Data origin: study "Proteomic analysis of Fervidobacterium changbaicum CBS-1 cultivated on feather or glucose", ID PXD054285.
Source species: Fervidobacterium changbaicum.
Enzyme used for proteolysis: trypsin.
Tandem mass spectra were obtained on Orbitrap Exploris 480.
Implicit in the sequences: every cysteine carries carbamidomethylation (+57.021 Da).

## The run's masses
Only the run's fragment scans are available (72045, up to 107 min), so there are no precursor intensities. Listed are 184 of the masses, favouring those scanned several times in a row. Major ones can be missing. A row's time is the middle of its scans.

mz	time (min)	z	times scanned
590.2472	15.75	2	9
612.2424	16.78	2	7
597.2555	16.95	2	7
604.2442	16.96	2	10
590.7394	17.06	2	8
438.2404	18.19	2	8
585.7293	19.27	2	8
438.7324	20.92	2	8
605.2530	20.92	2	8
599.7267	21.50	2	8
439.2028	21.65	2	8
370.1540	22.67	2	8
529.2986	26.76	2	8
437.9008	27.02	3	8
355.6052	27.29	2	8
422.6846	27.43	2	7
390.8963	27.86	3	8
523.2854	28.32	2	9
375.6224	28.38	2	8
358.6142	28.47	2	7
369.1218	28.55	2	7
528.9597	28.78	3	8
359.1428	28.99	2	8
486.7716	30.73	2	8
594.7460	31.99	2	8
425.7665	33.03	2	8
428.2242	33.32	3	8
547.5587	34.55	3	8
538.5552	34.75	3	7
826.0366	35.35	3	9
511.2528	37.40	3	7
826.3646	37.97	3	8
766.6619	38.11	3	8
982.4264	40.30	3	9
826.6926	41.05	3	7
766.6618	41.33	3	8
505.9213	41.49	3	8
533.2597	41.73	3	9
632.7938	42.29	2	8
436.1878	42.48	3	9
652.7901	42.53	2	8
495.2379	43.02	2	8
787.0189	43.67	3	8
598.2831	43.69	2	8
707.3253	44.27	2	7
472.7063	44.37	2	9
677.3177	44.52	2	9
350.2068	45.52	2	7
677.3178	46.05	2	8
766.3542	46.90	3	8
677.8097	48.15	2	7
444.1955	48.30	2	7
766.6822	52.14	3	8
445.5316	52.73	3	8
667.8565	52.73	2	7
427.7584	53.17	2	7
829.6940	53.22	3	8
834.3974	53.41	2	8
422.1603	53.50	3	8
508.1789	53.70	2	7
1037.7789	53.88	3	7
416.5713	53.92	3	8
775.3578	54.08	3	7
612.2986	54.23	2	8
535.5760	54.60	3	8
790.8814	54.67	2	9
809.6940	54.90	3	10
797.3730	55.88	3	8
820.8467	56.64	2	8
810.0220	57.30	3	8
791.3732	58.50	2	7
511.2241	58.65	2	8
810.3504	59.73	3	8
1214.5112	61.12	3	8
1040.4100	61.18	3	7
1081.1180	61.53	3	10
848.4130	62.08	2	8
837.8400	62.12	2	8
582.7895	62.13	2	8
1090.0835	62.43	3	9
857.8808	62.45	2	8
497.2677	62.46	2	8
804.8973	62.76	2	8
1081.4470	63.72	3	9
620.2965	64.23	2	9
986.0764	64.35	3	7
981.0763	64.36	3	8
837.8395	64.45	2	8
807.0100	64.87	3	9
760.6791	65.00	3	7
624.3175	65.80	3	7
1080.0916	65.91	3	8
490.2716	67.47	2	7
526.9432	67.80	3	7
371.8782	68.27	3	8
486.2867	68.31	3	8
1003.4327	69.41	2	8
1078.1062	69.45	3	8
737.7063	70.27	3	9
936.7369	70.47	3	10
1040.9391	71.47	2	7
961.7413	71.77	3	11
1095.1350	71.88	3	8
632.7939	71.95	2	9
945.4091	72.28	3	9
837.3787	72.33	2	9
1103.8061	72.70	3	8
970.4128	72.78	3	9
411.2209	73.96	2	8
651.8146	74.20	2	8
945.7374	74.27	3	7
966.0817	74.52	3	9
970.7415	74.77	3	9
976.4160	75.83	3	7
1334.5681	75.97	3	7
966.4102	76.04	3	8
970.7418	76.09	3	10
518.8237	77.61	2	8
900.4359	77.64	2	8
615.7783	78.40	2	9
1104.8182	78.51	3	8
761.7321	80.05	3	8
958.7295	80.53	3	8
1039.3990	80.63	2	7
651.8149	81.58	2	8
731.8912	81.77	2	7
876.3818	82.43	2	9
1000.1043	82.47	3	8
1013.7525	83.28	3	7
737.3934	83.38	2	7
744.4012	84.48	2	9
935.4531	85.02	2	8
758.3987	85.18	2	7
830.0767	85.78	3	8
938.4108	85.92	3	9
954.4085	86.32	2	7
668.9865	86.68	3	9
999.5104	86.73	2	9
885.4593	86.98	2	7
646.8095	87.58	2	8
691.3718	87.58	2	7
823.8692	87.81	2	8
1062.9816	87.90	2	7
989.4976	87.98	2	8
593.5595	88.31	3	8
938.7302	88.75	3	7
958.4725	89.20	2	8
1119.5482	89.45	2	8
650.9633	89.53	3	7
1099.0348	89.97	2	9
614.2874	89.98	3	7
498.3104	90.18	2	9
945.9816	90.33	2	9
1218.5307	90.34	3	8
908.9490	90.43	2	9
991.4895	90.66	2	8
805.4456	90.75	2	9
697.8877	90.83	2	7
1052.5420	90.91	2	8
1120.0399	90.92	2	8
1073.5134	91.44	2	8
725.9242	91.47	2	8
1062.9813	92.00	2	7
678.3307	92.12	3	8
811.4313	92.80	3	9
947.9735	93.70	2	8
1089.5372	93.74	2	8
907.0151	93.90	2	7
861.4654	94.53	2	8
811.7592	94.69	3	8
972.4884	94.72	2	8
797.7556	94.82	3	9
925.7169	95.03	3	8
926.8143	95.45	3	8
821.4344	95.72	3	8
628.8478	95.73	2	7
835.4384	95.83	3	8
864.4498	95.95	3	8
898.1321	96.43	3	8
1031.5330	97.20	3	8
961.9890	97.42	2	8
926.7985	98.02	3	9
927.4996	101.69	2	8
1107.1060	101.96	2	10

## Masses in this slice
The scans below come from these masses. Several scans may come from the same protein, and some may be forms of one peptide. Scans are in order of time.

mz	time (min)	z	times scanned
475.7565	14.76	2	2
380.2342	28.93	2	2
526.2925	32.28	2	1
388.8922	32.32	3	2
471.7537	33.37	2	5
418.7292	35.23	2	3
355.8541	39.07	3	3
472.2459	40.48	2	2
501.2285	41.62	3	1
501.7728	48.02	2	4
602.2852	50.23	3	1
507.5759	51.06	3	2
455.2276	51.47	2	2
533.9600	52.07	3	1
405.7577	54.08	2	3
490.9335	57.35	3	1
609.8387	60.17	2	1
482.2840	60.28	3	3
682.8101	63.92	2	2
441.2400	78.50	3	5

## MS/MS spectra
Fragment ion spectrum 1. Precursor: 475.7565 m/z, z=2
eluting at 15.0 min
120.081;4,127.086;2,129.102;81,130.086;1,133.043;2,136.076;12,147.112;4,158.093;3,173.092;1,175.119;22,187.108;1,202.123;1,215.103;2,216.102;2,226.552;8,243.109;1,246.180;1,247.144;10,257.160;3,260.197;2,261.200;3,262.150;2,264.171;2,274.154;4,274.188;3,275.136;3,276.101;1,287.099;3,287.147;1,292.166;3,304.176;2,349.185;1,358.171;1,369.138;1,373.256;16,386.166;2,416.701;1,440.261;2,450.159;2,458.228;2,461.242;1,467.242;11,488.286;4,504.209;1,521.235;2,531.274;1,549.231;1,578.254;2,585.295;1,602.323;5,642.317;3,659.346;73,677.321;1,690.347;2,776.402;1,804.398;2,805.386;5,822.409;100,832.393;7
Candidates: {"KYGNDVVR": "99%"}
Source protein: Methionine--tRNA ligase (metG, A0ABX5QQR1)
Interpreted peaks:
mz,ion
175.119,y1
274.188,y2
373.256,y3
488.286,y4
602.323,y5
659.346,y6
822.409,y7
292.166,b2
349.185,b3
578.254,b5
677.321,b6
776.402,b7
158.093,y1-NH3
257.160,y2-NH3
585.295,y5-NH3
642.317,y6-NH3
804.398,y7-H2O
805.386,y7-NH3
274.154,b2-H2O
275.136,b2-NH3
264.171,a2
467.242,parent-NH3²⁺
187.108,internal DV-CO
215.103,internal DV
287.099,internal GND
386.166,internal GNDV
450.159,internal YGND
136.076,Imm-Y

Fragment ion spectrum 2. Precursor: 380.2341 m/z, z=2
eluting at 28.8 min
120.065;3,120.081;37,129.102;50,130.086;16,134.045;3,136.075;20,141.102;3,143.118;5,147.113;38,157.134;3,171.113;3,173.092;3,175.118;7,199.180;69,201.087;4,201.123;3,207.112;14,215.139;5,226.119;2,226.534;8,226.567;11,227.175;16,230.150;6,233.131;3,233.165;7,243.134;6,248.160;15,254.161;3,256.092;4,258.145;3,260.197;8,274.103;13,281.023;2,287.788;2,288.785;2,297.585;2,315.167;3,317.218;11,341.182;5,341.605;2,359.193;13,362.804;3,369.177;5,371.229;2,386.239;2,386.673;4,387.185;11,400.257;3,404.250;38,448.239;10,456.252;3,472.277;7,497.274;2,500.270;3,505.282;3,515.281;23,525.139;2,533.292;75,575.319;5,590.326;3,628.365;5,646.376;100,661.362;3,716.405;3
Candidates: {"ILESGLK": "95%"}
Source protein: Methionine--tRNA ligase (metG, A0ABX5QQR1)
Interpreted peaks:
mz,ion
147.113,y1
260.197,y2
317.218,y3
404.250,y4
533.292,y5
646.376,y6
227.175,b2
500.270,b5
129.102,y1-H2O
130.086,y1-NH3
386.239,y4-H2O
515.281,y5-H2O
258.145,y5-H2O²⁺
628.365,y6-H2O
199.180,a2
472.277,a5
371.229,parent-H2O²⁺
143.118,internal GL-CO
171.113,internal GL
215.139,internal LE-CO
243.134,internal LE
256.092,internal ESG-H2O
274.103,internal ESG
387.185,internal LESG

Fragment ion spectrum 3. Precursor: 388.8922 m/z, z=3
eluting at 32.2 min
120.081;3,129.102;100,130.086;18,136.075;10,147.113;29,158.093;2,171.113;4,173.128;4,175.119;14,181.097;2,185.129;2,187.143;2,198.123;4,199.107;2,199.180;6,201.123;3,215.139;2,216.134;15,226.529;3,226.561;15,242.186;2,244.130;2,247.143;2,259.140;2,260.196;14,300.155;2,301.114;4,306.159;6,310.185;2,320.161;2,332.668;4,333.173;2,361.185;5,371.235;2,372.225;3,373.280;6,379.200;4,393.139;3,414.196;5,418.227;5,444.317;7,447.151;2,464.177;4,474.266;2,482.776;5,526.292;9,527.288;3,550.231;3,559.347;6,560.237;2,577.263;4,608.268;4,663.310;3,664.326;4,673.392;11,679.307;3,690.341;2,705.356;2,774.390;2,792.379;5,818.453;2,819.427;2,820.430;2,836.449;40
Candidates: {"LSKYNDALLK": "99%"}
Source protein: Methionine--tRNA ligase (metG, A0ABX5QQR1)
Interpreted peaks:
mz,ion
147.113,y1
260.196,y2
373.280,y3
187.143,y3²⁺
444.317,y4
559.347,y5
673.392,y6
836.449,y7
482.776,y8²⁺
526.292,y9²⁺
201.123,b2
129.102,y1-H2O
130.086,y1-NH3
242.186,y2-H2O
819.427,y7-NH3
474.266,b4-H2O
173.128,a2
185.129,internal AL
198.123,internal SK-H2O
216.134,internal SK
300.155,internal DAL
301.114,internal NDA
361.185,internal SKY-H2O
379.200,internal SKY
393.139,internal YND
414.196,internal NDAL
464.177,internal YNDA
136.075,Imm-Y

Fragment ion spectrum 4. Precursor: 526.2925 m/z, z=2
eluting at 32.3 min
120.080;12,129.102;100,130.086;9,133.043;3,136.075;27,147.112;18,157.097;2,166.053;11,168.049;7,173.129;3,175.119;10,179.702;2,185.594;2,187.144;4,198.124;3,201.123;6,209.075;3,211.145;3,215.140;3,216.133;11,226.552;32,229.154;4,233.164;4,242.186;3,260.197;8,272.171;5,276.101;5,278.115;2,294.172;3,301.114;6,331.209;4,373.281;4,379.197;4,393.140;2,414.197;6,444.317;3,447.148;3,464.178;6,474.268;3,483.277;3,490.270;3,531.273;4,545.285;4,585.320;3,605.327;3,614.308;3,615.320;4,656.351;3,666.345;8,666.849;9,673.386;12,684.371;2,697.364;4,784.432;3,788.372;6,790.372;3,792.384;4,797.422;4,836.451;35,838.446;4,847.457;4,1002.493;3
Compared with scan 3, the neutral mass is about 113.08 Da lighter. Recurring here: scan 3's y1, y2, y3, y4, y6 and y7.
Candidates: {"SKYNDALLK": "99%"}
Source protein: Methionine--tRNA ligase (metG, A0ABX5QQR1)
Interpreted peaks:
mz,ion
147.112,y1
260.197,y2
373.281,y3
444.317,y4
673.386,y6
836.451,y7
216.133,b2
379.197,b3
792.384,b7
129.102,y1-H2O
130.086,y1-NH3
242.186,y2-H2O
656.351,y6-NH3
474.268,y8-NH3²⁺
198.124,b2-H2O
301.114,internal NDA
393.140,internal YND
414.197,internal NDAL
464.178,internal YNDA
136.075,Imm-Y

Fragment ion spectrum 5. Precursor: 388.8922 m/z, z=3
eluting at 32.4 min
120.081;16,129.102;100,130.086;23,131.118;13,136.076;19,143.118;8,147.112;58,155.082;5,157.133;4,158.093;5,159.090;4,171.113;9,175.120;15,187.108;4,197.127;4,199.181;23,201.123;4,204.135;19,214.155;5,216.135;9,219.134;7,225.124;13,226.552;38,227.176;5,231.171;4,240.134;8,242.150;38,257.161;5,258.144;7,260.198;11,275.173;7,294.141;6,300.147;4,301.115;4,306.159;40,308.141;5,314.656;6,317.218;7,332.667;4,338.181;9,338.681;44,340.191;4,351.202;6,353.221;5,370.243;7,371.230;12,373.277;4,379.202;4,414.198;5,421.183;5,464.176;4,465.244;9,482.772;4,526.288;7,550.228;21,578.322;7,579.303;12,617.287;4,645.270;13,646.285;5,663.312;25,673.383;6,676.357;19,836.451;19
Same precursor as scan 3 and at about the same time. Shared peaks include scan 3's b2, y1, y2, y3, y6, y7, y8²⁺ and y9²⁺.
Candidates: {"LSKYNDALLK": "99%"}
Source protein: Methionine--tRNA ligase (metG, A0ABX5QQR1)
Interpreted peaks:
mz,ion
147.112,y1
260.198,y2
373.277,y3
673.383,y6
836.451,y7
482.772,y8²⁺
526.288,y9²⁺
201.123,b2
129.102,y1-H2O
130.086,y1-NH3
136.076,Imm-Y

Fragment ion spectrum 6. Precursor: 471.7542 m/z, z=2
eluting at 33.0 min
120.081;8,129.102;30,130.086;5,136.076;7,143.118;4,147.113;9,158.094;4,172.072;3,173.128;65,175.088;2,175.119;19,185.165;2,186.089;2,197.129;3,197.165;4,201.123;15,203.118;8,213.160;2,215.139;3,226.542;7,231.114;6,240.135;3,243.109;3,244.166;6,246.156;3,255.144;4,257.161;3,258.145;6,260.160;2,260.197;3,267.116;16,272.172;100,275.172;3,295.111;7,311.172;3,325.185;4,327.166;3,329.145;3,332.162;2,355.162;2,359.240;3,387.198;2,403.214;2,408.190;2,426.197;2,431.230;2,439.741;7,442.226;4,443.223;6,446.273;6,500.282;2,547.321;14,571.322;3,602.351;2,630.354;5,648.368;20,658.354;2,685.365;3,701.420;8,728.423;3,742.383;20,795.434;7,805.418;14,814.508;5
Candidates: {"SLGNAIDPR": "99%"}
Source protein: Methionine--tRNA ligase (metG, A0ABX5QQR1)
Interpreted peaks:
mz,ion
175.119,y1
272.172,y2
387.198,y3
500.282,y4
571.322,y5
685.365,y6
742.383,y7
201.123,b2
258.145,b3
443.223,b5
158.094,y1-NH3
255.144,y2-NH3
240.135,b3-H2O
355.162,b4-NH3
426.197,b5-NH3
173.128,a2
172.072,internal GN
186.089,internal NA
243.109,internal GNA
Probably co-isolated: M(ox)FTTSIAR (2+), giving y2 246.156, b2 295.111, y3 359.240, y4 446.273, y5 547.321, y6 648.368, y7 795.434

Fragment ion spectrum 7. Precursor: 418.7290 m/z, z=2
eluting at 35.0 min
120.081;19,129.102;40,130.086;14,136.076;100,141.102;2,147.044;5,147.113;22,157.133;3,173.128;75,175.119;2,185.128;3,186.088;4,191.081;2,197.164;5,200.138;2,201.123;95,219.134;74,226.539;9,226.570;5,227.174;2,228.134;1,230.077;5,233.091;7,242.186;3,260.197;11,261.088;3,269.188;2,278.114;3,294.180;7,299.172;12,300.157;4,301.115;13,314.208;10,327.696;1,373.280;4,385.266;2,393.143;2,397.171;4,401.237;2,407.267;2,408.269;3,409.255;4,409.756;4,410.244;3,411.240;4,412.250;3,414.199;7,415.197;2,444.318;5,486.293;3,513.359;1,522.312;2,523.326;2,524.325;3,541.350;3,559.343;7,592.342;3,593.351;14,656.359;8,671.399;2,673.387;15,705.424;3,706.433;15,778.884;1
Relative to scan 4, the neutral mass is about 215.13 Da lighter. Shared peaks include that scan's y1, y2, y3, y4 and y6.
Candidates: {"YNDALLK": "99%"}
Source protein: Methionine--tRNA ligase (metG, A0ABX5QQR1)
Interpreted peaks:
mz,ion
147.113,y1
260.197,y2
373.280,y3
444.318,y4
559.343,y5
673.387,y6
278.114,b2
393.143,b3
129.102,y1-H2O
130.086,y1-NH3
242.186,y2-H2O
656.359,y6-NH3
261.088,b2-NH3
300.157,internal DAL
301.115,internal NDA
414.199,internal NDAL
136.076,Imm-Y

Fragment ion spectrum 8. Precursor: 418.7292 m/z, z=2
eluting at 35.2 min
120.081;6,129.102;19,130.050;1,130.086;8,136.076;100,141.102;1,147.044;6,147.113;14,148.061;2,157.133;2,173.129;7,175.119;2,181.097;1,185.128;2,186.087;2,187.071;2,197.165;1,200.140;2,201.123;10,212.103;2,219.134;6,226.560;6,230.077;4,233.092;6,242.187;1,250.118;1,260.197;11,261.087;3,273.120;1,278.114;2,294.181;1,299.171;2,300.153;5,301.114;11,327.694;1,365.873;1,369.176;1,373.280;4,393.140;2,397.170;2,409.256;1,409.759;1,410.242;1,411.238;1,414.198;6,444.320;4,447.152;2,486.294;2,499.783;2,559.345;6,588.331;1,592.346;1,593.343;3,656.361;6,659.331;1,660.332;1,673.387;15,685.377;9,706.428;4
Same precursor as scan 7 and at about the same time. Recurring here: that scan's b2, b3, y1, y2, y3, y4, y5 and y6.
Candidates: {"YNDALLK": "99%"}
Source protein: Methionine--tRNA ligase (metG, A0ABX5QQR1)
Interpreted peaks:
mz,ion
147.113,y1
260.197,y2
373.280,y3
444.320,y4
559.345,y5
673.387,y6
278.114,b2
393.140,b3
129.102,y1-H2O
130.086,y1-NH3
242.187,y2-H2O
656.361,y6-NH3
261.087,b2-NH3
447.152,b4-NH3
250.118,a2
157.133,internal AL-CO
185.128,internal AL
187.071,internal DA
230.077,internal ND
300.153,internal DAL
301.114,internal NDA
414.198,internal NDAL
136.076,Imm-Y

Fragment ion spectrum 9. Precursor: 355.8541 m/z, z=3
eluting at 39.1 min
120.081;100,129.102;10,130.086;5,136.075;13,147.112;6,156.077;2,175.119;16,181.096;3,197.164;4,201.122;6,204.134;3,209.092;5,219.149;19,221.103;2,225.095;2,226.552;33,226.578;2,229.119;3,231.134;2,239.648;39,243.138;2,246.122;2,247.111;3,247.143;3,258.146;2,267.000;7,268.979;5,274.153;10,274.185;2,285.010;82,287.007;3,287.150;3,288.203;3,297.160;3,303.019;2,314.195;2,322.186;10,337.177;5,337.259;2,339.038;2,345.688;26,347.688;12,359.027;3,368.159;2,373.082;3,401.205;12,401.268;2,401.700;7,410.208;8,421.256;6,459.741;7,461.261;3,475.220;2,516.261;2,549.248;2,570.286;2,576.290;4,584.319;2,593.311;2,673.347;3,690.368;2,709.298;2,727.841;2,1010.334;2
Candidates: {"FVEPDFRR": "99%"}
Source protein: Methionine--tRNA ligase (metG, A0ABX5QQR1)
Interpreted peaks:
mz,ion
175.119,y1
239.648,y3²⁺
593.311,y4
297.160,y4²⁺
690.368,y5
345.688,y5²⁺
410.208,y6²⁺
459.741,y7²⁺
247.143,b2
314.195,y2-NH3
461.261,y3-NH3
231.134,y3-NH3²⁺
576.290,y4-NH3
673.347,y5-NH3
337.177,y5-NH3²⁺
401.205,y6-H2O²⁺
401.700,y6-NH3²⁺
219.149,a2
201.122,internal VE-CO
229.119,internal VE
120.081,Imm-F

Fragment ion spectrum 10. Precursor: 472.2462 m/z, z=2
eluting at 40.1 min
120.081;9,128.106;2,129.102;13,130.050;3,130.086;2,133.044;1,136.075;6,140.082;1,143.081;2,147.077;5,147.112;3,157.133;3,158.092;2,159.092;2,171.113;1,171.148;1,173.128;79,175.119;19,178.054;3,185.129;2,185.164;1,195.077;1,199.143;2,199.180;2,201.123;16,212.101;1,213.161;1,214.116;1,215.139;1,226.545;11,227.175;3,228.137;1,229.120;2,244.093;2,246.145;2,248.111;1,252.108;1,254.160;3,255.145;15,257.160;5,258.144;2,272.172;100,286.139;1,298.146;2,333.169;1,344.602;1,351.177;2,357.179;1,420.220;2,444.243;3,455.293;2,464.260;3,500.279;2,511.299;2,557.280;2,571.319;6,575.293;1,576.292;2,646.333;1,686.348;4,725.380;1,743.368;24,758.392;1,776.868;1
Against scan 6, the neutral mass is about 0.98 Da heavier. Shared peaks include scan 6's b2, b3, y1, y2, y4 and y5. Moved by the same mass: scan 6's y6 to 686.348, y7 to 743.368.
Candidates: {"SLGN(deam)AIDPR": "99%"}
Source protein: Methionine--tRNA ligase (metG, A0ABX5QQR1)
Interpreted peaks:
mz,ion
175.119,y1
272.172,y2
500.279,y4
571.319,y5
686.348,y6
743.368,y7
201.123,b2
258.144,b3
158.092,y1-NH3
254.160,y2-H2O
255.145,y2-NH3
420.220,y8-NH3²⁺
173.128,a2
157.133,internal AI-CO
171.113,internal LG
185.129,internal AI
244.093,internal GN(deam)A
286.139,internal LGN(deam)
357.179,internal LGN(deam)A

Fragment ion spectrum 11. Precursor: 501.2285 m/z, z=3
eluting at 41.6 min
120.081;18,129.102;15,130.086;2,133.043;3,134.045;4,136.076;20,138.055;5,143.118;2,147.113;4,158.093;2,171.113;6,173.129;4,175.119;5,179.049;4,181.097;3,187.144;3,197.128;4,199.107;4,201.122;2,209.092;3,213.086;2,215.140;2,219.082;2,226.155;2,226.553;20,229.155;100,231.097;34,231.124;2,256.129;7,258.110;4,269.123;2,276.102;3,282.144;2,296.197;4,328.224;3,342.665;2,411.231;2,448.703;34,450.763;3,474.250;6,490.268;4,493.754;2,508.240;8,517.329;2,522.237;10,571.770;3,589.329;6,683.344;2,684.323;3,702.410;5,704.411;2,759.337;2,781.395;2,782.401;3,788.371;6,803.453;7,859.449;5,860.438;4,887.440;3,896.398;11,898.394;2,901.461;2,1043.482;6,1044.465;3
Candidates: {"HFRENPDFVEPD": "99%"}
Source protein: Methionine--tRNA ligase (metG, A0ABX5QQR1)
Interpreted peaks:
mz,ion
134.045,y1
231.097,y2
684.323,b5
342.665,b5²⁺
896.398,b7
448.703,b7²⁺
522.237,b8²⁺
571.770,b9²⁺
213.086,y2-H2O
120.081,Imm-F

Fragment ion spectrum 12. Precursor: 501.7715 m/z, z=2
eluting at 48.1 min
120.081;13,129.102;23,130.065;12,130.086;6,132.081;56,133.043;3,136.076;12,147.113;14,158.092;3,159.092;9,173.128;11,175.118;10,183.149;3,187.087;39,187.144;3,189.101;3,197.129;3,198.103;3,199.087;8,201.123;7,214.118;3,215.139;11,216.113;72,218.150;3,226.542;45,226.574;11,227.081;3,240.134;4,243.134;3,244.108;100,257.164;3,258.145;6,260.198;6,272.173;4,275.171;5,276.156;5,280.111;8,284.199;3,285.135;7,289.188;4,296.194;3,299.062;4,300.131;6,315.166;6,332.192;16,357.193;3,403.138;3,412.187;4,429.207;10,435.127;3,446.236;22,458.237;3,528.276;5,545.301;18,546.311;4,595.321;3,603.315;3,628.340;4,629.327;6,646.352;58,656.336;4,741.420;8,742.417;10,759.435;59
Candidates: {"GWLTVNGQK": "99%"}
Source protein: Methionine--tRNA ligase (metG, A0ABX5QQR1)
Interpreted peaks:
mz,ion
147.113,y1
275.171,y2
332.192,y3
446.236,y4
545.301,y5
646.352,y6
759.435,y7
244.108,b2
357.193,b3
458.237,b4
129.102,y1-H2O
130.086,y1-NH3
258.145,y2-NH3
315.166,y3-NH3
429.207,y4-NH3
528.276,y5-NH3
628.340,y6-H2O
629.327,y6-NH3
741.420,y7-H2O
216.113,a2
173.128,internal TV-CO
187.144,internal LT-CO
197.129,internal LT-H2O
201.123,internal TV
214.118,internal VN
215.139,internal LT
300.131,internal NGQ
159.092,Imm-W

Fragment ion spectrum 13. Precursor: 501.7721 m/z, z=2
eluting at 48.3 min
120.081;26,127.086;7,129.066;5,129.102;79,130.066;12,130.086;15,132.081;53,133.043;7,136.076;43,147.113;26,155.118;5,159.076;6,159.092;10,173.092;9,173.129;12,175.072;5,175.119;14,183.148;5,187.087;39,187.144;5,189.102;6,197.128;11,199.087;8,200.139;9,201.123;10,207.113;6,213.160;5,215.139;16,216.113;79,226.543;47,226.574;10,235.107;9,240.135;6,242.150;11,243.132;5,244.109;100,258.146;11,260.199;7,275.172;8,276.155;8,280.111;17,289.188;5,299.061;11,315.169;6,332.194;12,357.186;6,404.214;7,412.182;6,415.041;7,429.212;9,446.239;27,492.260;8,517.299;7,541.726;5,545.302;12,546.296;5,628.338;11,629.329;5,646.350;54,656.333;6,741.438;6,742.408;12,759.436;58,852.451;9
The same precursor as scan 12 and at about the same time. Recurring here: that scan's b2, y1, y2, y3, y4, y5, y6 and y7.
Candidates: {"GWLTVNGQK": "99%"}
Source protein: Methionine--tRNA ligase (metG, A0ABX5QQR1)
Interpreted peaks:
mz,ion
147.113,y1
275.172,y2
332.194,y3
446.239,y4
545.302,y5
646.350,y6
759.436,y7
244.109,b2
129.102,y1-H2O
130.086,y1-NH3
258.146,y2-NH3
315.169,y3-NH3
429.212,y4-NH3
628.338,y6-H2O
629.329,y6-NH3
742.408,y7-NH3
216.113,a2
173.129,internal TV-CO
187.144,internal LT-CO
197.128,internal LT-H2O
201.123,internal TV
215.139,internal LT
159.092,Imm-W

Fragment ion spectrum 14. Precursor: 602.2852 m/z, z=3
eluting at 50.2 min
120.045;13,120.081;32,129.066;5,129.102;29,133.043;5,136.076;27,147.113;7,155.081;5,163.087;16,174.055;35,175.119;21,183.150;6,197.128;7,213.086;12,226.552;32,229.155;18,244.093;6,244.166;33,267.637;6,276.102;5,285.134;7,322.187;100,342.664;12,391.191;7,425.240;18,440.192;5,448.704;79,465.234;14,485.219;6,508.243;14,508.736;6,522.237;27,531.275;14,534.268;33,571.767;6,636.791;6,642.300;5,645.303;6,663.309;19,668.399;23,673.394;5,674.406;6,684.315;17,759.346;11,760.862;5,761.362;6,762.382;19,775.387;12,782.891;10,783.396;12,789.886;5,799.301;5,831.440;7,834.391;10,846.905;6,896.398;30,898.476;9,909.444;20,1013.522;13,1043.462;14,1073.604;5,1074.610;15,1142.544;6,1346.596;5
Compared with scan 11, the neutral mass is about 303.17 Da heavier. The peaks in common include that scan's b5, b5²⁺, b7, b7²⁺, b8²⁺ and b9²⁺. Shifted by that mass: that scan's y2 to 534.268 (y4 here).
Candidates: {"HFRENPDFVEPDFR": "99%"}
Source protein: Methionine--tRNA ligase (metG, A0ABX5QQR1)
Interpreted peaks:
mz,ion
175.119,y1
322.187,y2
534.268,y4
267.637,y4²⁺
663.309,y5
762.382,y6
909.444,y7
760.862,y12²⁺
834.391,y13²⁺
285.134,b2
684.315,b5
342.664,b5²⁺
391.191,b6²⁺
896.398,b7
448.704,b7²⁺
1043.462,b8
522.237,b8²⁺
1142.544,b9
571.767,b9²⁺
645.303,y5-H2O
1346.596,y11-H2O
440.192,b7-NH3²⁺
213.086,internal PD
244.093,internal EN
120.081,Imm-F
761.362,y12²⁺ isotope

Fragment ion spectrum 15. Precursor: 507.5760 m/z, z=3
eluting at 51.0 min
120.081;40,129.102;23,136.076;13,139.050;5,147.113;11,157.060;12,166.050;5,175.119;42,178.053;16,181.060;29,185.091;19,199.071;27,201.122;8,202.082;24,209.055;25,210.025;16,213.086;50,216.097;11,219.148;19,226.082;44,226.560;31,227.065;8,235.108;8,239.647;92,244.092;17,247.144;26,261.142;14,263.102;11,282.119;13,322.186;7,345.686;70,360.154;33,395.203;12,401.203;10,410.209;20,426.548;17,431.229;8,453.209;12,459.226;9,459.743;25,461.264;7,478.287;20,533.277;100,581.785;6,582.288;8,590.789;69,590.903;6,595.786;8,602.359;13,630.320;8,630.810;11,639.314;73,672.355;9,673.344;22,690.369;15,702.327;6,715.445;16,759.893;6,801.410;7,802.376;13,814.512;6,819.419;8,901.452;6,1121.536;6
Compared with scan 9, the neutral mass is about 455.17 Da heavier. Shared peaks include that scan's y1, y3²⁺, y5, y5²⁺, y6²⁺ and y7²⁺.
Candidates: {"ENPDFVEPDFRR": "99%"}
Source protein: Methionine--tRNA ligase (metG, A0ABX5QQR1)
Interpreted peaks:
mz,ion
175.119,y1
478.287,y3
239.647,y3²⁺
690.369,y5
345.686,y5²⁺
410.209,y6²⁺
459.743,y7²⁺
533.277,y8²⁺
590.789,y9²⁺
639.314,y10²⁺
426.548,y10³⁺
244.092,b2
461.264,y3-NH3
672.355,y5-H2O
673.344,y5-NH3
802.376,y6-NH3
401.203,y6-H2O²⁺
901.452,y7-NH3
581.785,y9-H2O²⁺
226.082,b2-H2O
227.065,b2-NH3
216.097,a2
185.091,internal PD-CO
213.086,internal PD
219.148,internal FV-CO
235.108,internal DF-CO
247.144,internal FV
263.102,internal DF
360.154,internal PDF
459.226,internal PDFV
120.081,Imm-F
582.288,y9-H2O²⁺ isotope

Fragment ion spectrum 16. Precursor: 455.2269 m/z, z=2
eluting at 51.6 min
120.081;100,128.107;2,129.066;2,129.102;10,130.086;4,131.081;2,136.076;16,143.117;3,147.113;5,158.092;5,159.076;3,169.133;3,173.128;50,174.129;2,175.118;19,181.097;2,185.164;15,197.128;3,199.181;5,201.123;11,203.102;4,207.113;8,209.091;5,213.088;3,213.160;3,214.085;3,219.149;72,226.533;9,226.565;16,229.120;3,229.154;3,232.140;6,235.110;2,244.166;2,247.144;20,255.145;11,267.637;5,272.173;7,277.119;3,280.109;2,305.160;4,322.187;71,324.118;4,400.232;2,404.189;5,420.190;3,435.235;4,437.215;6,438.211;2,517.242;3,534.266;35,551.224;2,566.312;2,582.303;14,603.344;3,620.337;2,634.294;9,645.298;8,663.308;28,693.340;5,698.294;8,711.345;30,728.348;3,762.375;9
Compared with scan 9, the neutral mass is about 156.10 Da lighter. Recurring here: that scan's b2 and y1. Moved by the same mass, divided by the ion's charge: scan 9's y4 to 437.215 (y3 here), y5 to 534.266 (y4 here), y5²⁺ to 267.637 (y4²⁺ here).
Candidates: {"FVEPDFR": "99%"}
Source protein: Methionine--tRNA ligase (metG, A0ABX5QQR1)
Interpreted peaks:
mz,ion
175.118,y1
322.187,y2
437.215,y3
534.266,y4
267.637,y4²⁺
663.308,y5
762.375,y6
247.144,b2
158.092,y1-NH3
305.160,y2-NH3
420.190,y3-NH3
517.242,y4-NH3
645.298,y5-H2O
219.149,a2
201.123,internal VE-CO
213.088,internal PD
229.120,internal VE
120.081,Imm-F

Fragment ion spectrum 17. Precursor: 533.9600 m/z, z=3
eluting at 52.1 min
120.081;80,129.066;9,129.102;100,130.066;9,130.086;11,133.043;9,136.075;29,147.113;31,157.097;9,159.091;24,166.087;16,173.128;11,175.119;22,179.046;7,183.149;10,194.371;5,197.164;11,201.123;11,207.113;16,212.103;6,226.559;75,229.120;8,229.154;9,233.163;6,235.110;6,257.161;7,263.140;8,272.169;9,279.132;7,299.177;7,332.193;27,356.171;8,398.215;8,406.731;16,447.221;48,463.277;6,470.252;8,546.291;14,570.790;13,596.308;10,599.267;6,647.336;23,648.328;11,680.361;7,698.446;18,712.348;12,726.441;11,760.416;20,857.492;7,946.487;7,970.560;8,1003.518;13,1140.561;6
Candidates: {"KIFAHGWLTVN(deam)GQK": "99%"}
Source protein: Methionine--tRNA ligase (metG, A0ABX5QQR1)
Interpreted peaks:
mz,ion
147.113,y1
332.193,y3
447.221,y4
546.291,y5
647.336,y6
760.416,y7
946.487,y8
1003.518,y9
1140.561,y10
570.790,y10²⁺
299.177,b5²⁺
129.102,y1-H2O
130.086,y1-NH3
257.161,y2-H2O
356.171,internal FAH
120.081,Imm-F
159.091,Imm-W

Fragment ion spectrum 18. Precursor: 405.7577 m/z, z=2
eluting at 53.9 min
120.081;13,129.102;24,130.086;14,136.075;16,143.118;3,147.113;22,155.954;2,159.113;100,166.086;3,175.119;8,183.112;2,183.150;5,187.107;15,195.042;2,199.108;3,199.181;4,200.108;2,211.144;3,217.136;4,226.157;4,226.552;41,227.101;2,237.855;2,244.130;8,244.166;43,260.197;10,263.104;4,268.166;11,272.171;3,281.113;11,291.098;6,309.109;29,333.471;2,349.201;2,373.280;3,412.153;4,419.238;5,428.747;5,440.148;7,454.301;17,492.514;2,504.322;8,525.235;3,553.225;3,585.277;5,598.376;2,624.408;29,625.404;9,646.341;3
Candidates: {"SVGLPLPK": "95%"}
Source protein: Methionine--tRNA ligase (metG, A0ABX5QQR1)
Interpreted peaks:
mz,ion
147.113,y1
244.166,y2
454.301,y4
624.408,y6
187.107,b2
244.130,b3
129.102,y1-H2O
130.086,y1-NH3
226.157,y2-H2O
159.113,a2
183.150,internal LP-CO
211.144,internal LP
268.166,internal GLP

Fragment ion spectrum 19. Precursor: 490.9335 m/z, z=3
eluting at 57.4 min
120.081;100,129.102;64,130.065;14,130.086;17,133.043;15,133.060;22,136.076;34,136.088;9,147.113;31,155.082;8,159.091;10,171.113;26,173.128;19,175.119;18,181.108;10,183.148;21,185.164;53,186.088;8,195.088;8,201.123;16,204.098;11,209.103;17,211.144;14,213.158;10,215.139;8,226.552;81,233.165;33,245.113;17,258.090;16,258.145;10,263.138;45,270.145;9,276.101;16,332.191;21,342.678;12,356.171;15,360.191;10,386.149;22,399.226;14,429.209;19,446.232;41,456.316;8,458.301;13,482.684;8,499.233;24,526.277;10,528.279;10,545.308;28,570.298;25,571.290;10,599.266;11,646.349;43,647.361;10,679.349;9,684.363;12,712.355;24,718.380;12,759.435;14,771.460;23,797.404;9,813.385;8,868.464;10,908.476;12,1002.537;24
Compared with scan 13, the neutral mass is about 468.25 Da heavier. Shared peaks include that scan's y1, y4, y5, y6 and y7. Moved by the same mass: scan 13's b2 to 712.355 (b6 here).
Candidates: {"IFAHGWLTVNGQK": "99%"}
Source protein: Methionine--tRNA ligase (metG, A0ABX5QQR1)
Interpreted peaks:
mz,ion
147.113,y1
446.232,y4
545.308,y5
646.349,y6
759.435,y7
1002.537,y9
679.349,y12²⁺
332.191,b3
526.277,b5
712.355,b6
570.298,b10²⁺
129.102,y1-H2O
130.086,y1-NH3
258.145,y2-NH3
429.209,y4-NH3
528.279,y5-NH3
908.476,b8-H2O
233.165,a2
684.363,a6
356.171,internal FAH
120.081,Imm-F
159.091,Imm-W

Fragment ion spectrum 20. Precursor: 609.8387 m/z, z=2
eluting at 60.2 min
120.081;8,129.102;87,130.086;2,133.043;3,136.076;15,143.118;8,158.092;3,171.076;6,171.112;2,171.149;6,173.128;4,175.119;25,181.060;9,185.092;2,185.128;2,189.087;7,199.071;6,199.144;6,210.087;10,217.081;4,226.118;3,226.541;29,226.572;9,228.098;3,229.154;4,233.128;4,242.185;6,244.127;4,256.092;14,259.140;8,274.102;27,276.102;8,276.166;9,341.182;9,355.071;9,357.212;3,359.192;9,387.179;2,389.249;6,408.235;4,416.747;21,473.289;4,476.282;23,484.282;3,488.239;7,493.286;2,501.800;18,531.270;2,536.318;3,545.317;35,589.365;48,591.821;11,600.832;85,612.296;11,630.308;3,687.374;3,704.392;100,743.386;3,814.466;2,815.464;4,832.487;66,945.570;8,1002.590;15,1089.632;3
Candidates: {"ESGLKDLSITR": "99%"}
Source protein: Methionine--tRNA ligase (metG, A0ABX5QQR1)
Interpreted peaks:
mz,ion
175.119,y1
276.166,y2
389.249,y3
476.282,y4
589.365,y5
704.392,y6
832.487,y7
416.747,y7²⁺
945.570,y8
473.289,y8²⁺
1002.590,y9
501.800,y9²⁺
1089.632,y10
545.317,y10²⁺
217.081,b2
274.102,b3
630.308,b6
743.386,b7
158.092,y1-NH3
259.140,y2-NH3
815.464,y7-NH3
408.235,y7-NH3²⁺
493.286,y9-NH3²⁺
199.071,b2-H2O
256.092,b3-H2O
612.296,b6-H2O
189.087,a2
600.832,parent-H2O²⁺
143.118,internal GL-CO
171.112,internal GL
242.185,internal LK
244.127,internal KD
357.212,internal LKD

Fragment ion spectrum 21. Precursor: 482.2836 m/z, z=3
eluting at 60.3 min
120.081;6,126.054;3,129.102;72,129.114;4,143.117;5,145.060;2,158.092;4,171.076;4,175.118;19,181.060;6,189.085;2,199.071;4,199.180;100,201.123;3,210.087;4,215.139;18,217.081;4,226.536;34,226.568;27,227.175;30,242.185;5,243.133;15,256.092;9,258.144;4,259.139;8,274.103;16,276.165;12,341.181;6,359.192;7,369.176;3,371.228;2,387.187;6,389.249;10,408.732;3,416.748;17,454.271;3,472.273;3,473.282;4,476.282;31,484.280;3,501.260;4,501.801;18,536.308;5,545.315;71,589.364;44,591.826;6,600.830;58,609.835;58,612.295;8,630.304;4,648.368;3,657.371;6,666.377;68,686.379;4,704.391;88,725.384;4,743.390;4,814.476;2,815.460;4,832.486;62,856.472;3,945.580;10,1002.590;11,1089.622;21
Relative to scan 20, this peptide measures about 226.17 Da heavier. The peaks in common include that scan's y5, y6, y7, y7²⁺, y9, y9²⁺, y10 and y10²⁺. Moved by the same mass: that scan's b6 to 856.472 (b8 here).
Candidates: {"ILESGLKDLSITR": "99%"}
Source protein: Methionine--tRNA ligase (metG, A0ABX5QQR1)
Interpreted peaks:
mz,ion
175.118,y1
276.165,y2
389.249,y3
476.282,y4
589.364,y5
704.391,y6
832.486,y7
416.748,y7²⁺
1002.590,y9
501.801,y9²⁺
1089.622,y10
545.315,y10²⁺
609.835,y11²⁺
666.377,y12²⁺
227.175,b2
371.228,b7²⁺
856.472,b8
158.092,y1-NH3
259.139,y2-NH3
686.379,y6-H2O
814.476,y7-H2O
815.460,y7-NH3
536.308,y10-H2O²⁺
600.830,y11-H2O²⁺
657.371,y12-H2O²⁺
199.180,a2
145.060,internal SG
189.085,internal ES-CO
199.071,internal ES-H2O
201.123,internal LS
215.139,internal IT
217.081,internal ES
242.185,internal LK
243.133,internal LE
256.092,internal ESG-H2O
258.144,internal SGL
274.103,internal ESG
387.187,internal LESG
129.114,Imm-R

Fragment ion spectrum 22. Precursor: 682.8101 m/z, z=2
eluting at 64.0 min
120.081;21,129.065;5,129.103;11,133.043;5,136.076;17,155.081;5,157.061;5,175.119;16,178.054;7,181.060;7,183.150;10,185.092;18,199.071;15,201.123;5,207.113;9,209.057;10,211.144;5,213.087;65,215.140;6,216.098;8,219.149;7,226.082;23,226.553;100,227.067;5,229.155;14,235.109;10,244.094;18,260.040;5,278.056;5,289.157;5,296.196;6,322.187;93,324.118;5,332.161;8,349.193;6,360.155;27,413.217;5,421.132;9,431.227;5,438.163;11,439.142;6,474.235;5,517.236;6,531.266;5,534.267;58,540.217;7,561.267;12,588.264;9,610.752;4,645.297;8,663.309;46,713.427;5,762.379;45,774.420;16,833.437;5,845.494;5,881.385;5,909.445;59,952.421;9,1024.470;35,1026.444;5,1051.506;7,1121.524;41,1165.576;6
Against scan 15, the neutral mass is about 156.10 Da lighter. The peaks in common include that scan's b2 and y1. Moved by the same mass, divided by the ion's charge: scan 15's y3 to 322.187 (y2 here), y5 to 534.267 (y4 here), y6²⁺ to 332.161 (y5²⁺ here), y10²⁺ to 561.267 (y9²⁺ here).
Candidates: {"ENPDFVEPDFR": "99%"}
Source protein: Methionine--tRNA ligase (metG, A0ABX5QQR1)
Interpreted peaks:
mz,ion
175.119,y1
322.187,y2
534.267,y4
663.309,y5
332.161,y5²⁺
762.379,y6
909.445,y7
1024.470,y8
1121.524,y9
561.267,y9²⁺
244.094,b2
517.236,y4-NH3
645.297,y5-H2O
226.082,b2-H2O
227.067,b2-NH3
324.118,b3-NH3
438.163,b4-H2O
439.142,b4-NH3
216.098,a2
185.092,internal PD-CO
213.087,internal PD
360.155,internal PDF
588.264,internal PDFVE
120.081,Imm-F

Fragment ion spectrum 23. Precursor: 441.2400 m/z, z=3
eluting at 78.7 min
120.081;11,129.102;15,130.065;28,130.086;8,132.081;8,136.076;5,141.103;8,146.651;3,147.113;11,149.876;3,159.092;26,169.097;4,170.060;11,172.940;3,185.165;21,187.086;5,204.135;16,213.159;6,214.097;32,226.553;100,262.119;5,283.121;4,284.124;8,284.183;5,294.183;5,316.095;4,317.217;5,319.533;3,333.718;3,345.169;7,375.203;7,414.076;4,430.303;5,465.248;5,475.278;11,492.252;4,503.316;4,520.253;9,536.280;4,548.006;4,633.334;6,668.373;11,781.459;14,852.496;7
Candidates: {"WWPADVHLIGK": "99%"}
Source protein: Methionine--tRNA ligase (metG, A0ABX5QQR1)
Interpreted peaks:
mz,ion
147.113,y1
204.135,y2
317.217,y3
430.303,y4
284.183,y5²⁺
333.718,y6²⁺
781.459,y7
852.496,y8
475.278,y9²⁺
129.102,y1-H2O
130.086,y1-NH3
345.169,a2
284.124,internal PAD
465.248,internal DVHL
520.253,internal PADVH
633.334,internal PADVHL
159.092,Imm-W

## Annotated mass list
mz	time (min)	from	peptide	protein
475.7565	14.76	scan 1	KYGNDVVR	metG
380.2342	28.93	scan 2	ILESGLK	metG
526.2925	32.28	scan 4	SKYNDALLK	metG
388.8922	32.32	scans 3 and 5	LSKYNDALLK	metG
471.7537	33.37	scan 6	SLGNAIDPR	metG
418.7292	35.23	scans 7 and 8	YNDALLK	metG
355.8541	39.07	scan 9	FVEPDFRR	metG
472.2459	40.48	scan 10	SLGN(deam)AIDPR	metG
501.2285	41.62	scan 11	HFRENPDFVEPD	metG
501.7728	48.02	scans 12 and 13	GWLTVNGQK	metG
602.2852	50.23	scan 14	HFRENPDFVEPDFR	metG
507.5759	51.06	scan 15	ENPDFVEPDFRR	metG
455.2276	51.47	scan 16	FVEPDFR	metG
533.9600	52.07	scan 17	KIFAHGWLTVN(deam)GQK	metG
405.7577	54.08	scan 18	SVGLPLPK	metG
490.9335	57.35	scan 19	IFAHGWLTVNGQK	metG
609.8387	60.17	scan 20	ESGLKDLSITR	metG
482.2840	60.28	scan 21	ILESGLKDLSITR	metG
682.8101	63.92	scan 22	ENPDFVEPDFR	metG
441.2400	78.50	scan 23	WWPADVHLIGK	metG

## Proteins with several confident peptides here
- Scans 1, 2, 3, 4, 5, 6, 7, 8, 9, 10, 11, 12, 13, 14, 15, 16, 17, 18, 19, 20, 21, 22 and 23: 19 peptides of Methionine--tRNA ligase (metG, A0ABX5QQR1). These scans cover residues 167-191, 197-209, 252-262, 278-299, 303-311 and 316-323 of its 655 residues.